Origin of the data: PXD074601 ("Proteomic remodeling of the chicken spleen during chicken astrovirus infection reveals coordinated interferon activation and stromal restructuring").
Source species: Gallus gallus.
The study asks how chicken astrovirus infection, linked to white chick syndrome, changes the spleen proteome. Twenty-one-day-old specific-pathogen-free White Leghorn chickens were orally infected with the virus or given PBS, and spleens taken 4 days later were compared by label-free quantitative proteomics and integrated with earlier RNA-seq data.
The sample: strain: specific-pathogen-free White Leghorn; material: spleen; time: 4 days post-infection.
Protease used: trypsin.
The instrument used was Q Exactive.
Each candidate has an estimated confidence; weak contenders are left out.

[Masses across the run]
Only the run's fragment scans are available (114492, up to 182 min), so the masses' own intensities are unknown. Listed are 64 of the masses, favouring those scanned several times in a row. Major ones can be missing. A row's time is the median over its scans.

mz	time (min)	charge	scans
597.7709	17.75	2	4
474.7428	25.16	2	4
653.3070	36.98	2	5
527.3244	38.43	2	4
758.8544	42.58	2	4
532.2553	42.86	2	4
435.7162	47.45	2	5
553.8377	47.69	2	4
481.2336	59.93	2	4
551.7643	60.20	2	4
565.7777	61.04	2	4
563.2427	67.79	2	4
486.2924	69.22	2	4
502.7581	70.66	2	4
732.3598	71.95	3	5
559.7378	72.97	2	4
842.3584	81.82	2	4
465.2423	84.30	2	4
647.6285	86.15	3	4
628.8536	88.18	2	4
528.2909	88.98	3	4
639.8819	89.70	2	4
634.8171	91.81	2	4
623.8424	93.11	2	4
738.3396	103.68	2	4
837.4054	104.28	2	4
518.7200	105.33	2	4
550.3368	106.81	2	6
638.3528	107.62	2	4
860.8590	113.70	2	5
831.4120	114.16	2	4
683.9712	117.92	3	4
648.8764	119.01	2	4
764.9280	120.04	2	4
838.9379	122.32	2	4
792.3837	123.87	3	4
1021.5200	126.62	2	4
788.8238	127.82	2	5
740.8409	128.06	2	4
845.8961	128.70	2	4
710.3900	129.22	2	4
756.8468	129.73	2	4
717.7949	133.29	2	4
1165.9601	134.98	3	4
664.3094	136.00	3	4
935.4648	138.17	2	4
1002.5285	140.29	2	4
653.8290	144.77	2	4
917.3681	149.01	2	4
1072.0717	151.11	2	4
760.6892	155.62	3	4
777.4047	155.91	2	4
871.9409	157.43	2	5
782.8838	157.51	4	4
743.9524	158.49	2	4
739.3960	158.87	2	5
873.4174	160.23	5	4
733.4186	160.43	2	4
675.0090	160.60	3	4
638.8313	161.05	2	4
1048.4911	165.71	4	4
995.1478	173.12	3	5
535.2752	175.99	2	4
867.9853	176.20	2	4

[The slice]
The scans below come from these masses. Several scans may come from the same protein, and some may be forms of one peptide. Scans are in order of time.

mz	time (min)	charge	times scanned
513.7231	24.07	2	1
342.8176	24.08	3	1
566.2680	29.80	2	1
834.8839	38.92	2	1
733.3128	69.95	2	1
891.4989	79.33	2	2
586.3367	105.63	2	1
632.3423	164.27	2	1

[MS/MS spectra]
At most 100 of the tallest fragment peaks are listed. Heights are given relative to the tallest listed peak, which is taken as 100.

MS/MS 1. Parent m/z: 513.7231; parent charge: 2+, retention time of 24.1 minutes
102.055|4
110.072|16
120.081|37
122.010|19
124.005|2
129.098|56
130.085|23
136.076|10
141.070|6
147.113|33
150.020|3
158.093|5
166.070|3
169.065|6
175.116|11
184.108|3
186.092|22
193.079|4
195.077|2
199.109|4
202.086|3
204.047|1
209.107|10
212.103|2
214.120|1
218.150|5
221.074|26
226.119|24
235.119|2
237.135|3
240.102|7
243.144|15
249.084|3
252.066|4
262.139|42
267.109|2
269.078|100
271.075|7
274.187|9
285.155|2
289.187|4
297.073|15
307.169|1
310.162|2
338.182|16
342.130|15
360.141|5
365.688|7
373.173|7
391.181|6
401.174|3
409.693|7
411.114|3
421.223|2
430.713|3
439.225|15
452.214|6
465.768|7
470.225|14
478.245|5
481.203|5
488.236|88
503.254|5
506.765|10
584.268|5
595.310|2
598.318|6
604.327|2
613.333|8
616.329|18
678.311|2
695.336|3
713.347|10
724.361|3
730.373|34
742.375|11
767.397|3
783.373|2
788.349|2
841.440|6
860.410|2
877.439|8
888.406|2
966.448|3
Peptide call: C[+45.9877]FNKPEDK
Confidence: very strong
Protein: Ubiquitin-ribosomal protein eS31 fusion protein (RPS27A, P79781)
Marked peaks: {"102.055": "E immonium", "120.081": "F immonium", "122.010": "a1", "130.085": "y1-NH3", "147.113": "y1", "243.144": "internal NK", "262.139": "y2", "269.078": "a2", "297.073": "b2", "342.130": "internal PED", "365.688": "y6^2+", "373.173": "y3-H2O", "391.181": "y3", "411.114": "b3", "430.713": "y7-NH3^2+", "439.225": "y7^2+", "470.225": "y4-H2O", "488.236": "y4", "598.318": "y5-H2O", "616.329": "y5", "713.347": "y6-NH3", "730.373": "y6", "860.410": "y7-NH3", "877.439": "y7"}

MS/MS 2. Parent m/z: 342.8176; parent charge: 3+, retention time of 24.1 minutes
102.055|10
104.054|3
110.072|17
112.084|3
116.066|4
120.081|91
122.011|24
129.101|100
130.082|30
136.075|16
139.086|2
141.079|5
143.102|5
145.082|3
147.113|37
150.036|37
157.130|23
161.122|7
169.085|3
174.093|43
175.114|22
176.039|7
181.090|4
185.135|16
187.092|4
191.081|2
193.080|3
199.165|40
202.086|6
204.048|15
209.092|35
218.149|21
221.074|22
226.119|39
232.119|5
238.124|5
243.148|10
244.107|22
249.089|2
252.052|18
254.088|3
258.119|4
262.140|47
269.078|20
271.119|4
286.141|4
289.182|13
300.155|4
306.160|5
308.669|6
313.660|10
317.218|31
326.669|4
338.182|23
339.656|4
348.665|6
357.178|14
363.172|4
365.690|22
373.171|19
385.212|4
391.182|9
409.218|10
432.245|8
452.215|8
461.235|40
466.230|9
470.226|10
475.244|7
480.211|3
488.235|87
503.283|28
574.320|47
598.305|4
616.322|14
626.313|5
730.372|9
The same neutral mass as scan 1, at another charge and at about the same time. Recurring here: that scan's y1, y2, y3, y4, y6 and y6^2+.
Peptide call: C[+45.9877]FNKPEDK
Confidence: very strong
Protein: Ubiquitin-ribosomal protein eS31 fusion protein (RPS27A, P79781)
Marked peaks: {"102.055": "E immonium", "120.081": "F immonium", "122.011": "a1", "129.101": "y1-H2O", "147.113": "y1", "187.092": "y3-H2O^2+", "262.140": "y2", "269.078": "a2", "300.155": "y5-NH3^2+", "308.669": "y5^2+", "357.178": "y6-NH3^2+", "365.690": "y6^2+", "373.171": "y3-H2O", "391.182": "y3", "470.226": "y4-H2O", "488.235": "y4", "730.372": "y6"}

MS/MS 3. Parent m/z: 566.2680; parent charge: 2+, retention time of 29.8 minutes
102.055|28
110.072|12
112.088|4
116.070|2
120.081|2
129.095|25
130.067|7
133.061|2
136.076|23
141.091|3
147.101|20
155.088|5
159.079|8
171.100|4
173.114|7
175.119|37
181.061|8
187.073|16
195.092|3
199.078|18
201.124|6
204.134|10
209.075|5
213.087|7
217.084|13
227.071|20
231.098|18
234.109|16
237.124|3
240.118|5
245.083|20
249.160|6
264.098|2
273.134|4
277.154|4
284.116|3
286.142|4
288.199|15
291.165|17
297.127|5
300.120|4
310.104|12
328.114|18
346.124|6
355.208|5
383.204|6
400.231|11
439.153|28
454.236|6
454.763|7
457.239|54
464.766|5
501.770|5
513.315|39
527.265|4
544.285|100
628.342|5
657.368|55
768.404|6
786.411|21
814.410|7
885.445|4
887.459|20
Peptide call: EDTELSGPQR
Confidence: very strong
Protein: Hematological and neurological expressed 1 (HN1, A0A1L1RUW4)
Marked peaks: {"102.055": "a1", "112.088": "R-NH3 immonium", "175.119": "y1", "201.124": "internal LS", "213.087": "internal TE-H2O", "217.084": "a2", "231.098": "internal TE", "328.114": "b3-H2O", "346.124": "b3", "383.204": "y3-NH3", "400.231": "y3", "544.285": "y5", "657.368": "y6", "768.404": "y7-H2O", "786.411": "y7", "887.459": "y8"}

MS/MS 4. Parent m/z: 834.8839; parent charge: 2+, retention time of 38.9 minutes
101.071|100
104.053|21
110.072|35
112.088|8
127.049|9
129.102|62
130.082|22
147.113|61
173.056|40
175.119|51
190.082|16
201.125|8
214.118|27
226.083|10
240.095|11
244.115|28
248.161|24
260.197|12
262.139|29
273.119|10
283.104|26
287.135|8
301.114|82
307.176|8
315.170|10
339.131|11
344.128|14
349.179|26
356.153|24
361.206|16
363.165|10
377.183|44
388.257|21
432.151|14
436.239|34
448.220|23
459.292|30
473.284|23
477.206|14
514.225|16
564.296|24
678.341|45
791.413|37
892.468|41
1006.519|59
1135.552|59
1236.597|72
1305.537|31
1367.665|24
Peptide call: GDQMTENTLNQSTTK picked at isotope +1
Confidence: very strong
Protein: Shootin-1 (SHTN1, A0A8V0ZT01)
Marked peaks: {"101.071": "Q immonium", "104.053": "M immonium", "129.102": "y1-H2O", "147.113": "y1", "173.056": "b2", "248.161": "y2", "273.119": "a3", "283.104": "b3-H2O", "301.114": "b3", "432.151": "b4", "436.239": "y4", "564.296": "y5", "678.341": "y6", "791.413": "y7", "892.468": "y8", "1006.519": "y9", "1135.552": "y10", "1236.597": "y11", "1367.665": "y12"}

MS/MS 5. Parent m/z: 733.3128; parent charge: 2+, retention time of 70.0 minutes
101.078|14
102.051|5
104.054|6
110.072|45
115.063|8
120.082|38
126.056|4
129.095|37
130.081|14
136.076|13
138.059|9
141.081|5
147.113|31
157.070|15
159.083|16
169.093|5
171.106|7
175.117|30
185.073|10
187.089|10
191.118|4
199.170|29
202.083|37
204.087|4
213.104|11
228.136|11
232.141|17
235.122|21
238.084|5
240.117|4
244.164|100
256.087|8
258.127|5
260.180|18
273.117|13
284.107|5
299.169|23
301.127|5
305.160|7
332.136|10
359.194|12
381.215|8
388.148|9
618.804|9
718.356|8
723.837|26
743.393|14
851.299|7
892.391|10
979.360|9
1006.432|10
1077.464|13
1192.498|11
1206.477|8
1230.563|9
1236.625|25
Peptide call: NSADANC[+45.9877]GDVIDPK picked at isotope +1
Confidence: very strong
Protein: Hematological and neurological expressed 1 (HN1, A0A1L1RUW4)
Marked peaks: {"147.113": "y1", "202.083": "b2", "244.164": "y2", "273.117": "b3", "359.194": "y3", "388.148": "b4", "743.393": "y7", "892.391": "y8", "1006.432": "y9", "1077.464": "y10", "1192.498": "y11"}

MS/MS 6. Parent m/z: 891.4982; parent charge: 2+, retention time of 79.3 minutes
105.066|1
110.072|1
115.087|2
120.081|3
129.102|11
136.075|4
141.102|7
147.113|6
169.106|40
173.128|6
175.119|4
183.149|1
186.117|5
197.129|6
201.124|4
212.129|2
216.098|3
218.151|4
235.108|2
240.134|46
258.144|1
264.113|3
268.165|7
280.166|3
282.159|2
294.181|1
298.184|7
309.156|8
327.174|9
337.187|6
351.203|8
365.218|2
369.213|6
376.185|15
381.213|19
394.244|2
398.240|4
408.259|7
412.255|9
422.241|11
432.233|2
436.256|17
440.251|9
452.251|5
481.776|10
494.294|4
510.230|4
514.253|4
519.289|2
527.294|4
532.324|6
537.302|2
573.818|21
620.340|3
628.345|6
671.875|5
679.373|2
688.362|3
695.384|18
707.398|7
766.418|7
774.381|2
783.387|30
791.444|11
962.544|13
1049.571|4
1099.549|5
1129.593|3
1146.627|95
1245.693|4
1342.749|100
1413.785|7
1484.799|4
Peptide call: SLPAAPVPSPVAPAPAPSR
Confidence: very strong
Protein: Hematological and neurological expressed 1 (HN1, A0A1L1RUW4)
Marked peaks: {"173.128": "a2", "175.119": "y1", "197.129": "internal PV", "201.124": "b2", "240.134": "internal PAA", "268.165": "internal APV", "280.166": "b3-H2O", "294.181": "internal PVP", "337.187": "internal PAAP", "351.203": "b4-H2O", "365.218": "internal APVP", "369.213": "b4", "381.213": "internal PVPS", "412.255": "a5", "422.241": "b5-H2O", "436.256": "internal PAAPV", "440.251": "b5", "452.251": "internal PSPVA", "481.776": "y10^2+", "519.289": "b6-H2O", "527.294": "y5", "537.302": "b6", "573.818": "y12^2+", "671.875": "y14^2+", "695.384": "y7", "707.398": "y15^2+", "766.418": "y8", "791.444": "y17^2+", "962.544": "y10", "1049.571": "y11", "1129.593": "y12-NH3", "1146.627": "y12", "1245.693": "y13", "1342.749": "y14", "1413.785": "y15"}

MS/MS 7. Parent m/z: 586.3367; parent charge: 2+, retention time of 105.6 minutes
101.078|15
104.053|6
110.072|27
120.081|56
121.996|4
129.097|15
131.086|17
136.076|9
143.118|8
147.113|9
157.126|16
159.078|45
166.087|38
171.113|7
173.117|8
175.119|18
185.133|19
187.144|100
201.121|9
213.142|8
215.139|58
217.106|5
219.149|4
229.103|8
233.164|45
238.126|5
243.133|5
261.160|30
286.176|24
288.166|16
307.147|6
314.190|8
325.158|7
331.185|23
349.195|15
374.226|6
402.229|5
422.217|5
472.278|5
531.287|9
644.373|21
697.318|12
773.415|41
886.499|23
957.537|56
Peptide call: TLAIELENLR
Confidence: very strong
Protein: Shootin-1 (SHTN1, A0A8V0ZT01)
Marked peaks: {"175.119": "y1", "187.144": "a2", "215.139": "b2", "286.176": "b3", "531.287": "y4", "644.373": "y5", "773.415": "y6", "886.499": "y7", "957.537": "y8"}

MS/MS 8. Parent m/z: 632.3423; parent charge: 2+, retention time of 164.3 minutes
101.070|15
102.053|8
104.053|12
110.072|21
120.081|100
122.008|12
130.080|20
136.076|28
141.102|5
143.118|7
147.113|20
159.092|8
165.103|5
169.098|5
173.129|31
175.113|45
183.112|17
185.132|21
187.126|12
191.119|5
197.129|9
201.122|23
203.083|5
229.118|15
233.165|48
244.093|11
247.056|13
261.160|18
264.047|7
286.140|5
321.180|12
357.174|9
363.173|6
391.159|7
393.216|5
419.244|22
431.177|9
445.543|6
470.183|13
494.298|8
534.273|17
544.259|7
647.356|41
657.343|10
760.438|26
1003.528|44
Peptide call: FQDIISIWNK
Confidence: very weak
Protein: Eukaryotic translation initiation factor 4E type 2 (EIF4E2, A0A8V0Z5C0), if the peptide is right
Marked peaks: {"101.070": "Q immonium", "120.081": "F immonium", "147.113": "y1", "159.092": "W immonium", "261.160": "y2", "363.173": "a3", "391.159": "b3", "647.356": "y5", "760.438": "y6", "1003.528": "b8"}

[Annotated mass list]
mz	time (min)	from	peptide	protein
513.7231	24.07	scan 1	C[+45.9877]FNKPEDK	RPS27A
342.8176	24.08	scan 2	C[+45.9877]FNKPEDK	RPS27A
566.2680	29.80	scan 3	EDTELSGPQR	HN1
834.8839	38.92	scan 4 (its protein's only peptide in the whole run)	GDQMTENTLNQSTTK picked at isotope +1	SHTN1 (rests on one peptide)
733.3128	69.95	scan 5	NSADANC[+45.9877]GDVIDPK picked at isotope +1	HN1
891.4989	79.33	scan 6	SLPAAPVPSPVAPAPAPSR	HN1
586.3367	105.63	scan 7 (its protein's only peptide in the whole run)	TLAIELENLR	SHTN1 (rests on one peptide)
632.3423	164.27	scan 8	FQDIISIWNK (only a guess)	EIF4E2, if the peptide is right

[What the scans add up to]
- Scans 3, 5 and 6: 3 peptides of Hematological and neurological expressed 1 (HN1, A0A1L1RUW4). These scans cover residues 80-103 and 130-148 of its 161 residues.
- Scans 4 and 7: 2 peptides of Shootin-1 (SHTN1, A0A8V0ZT01). These scans cover residues 183-192 and 611-625 of its 649 residues.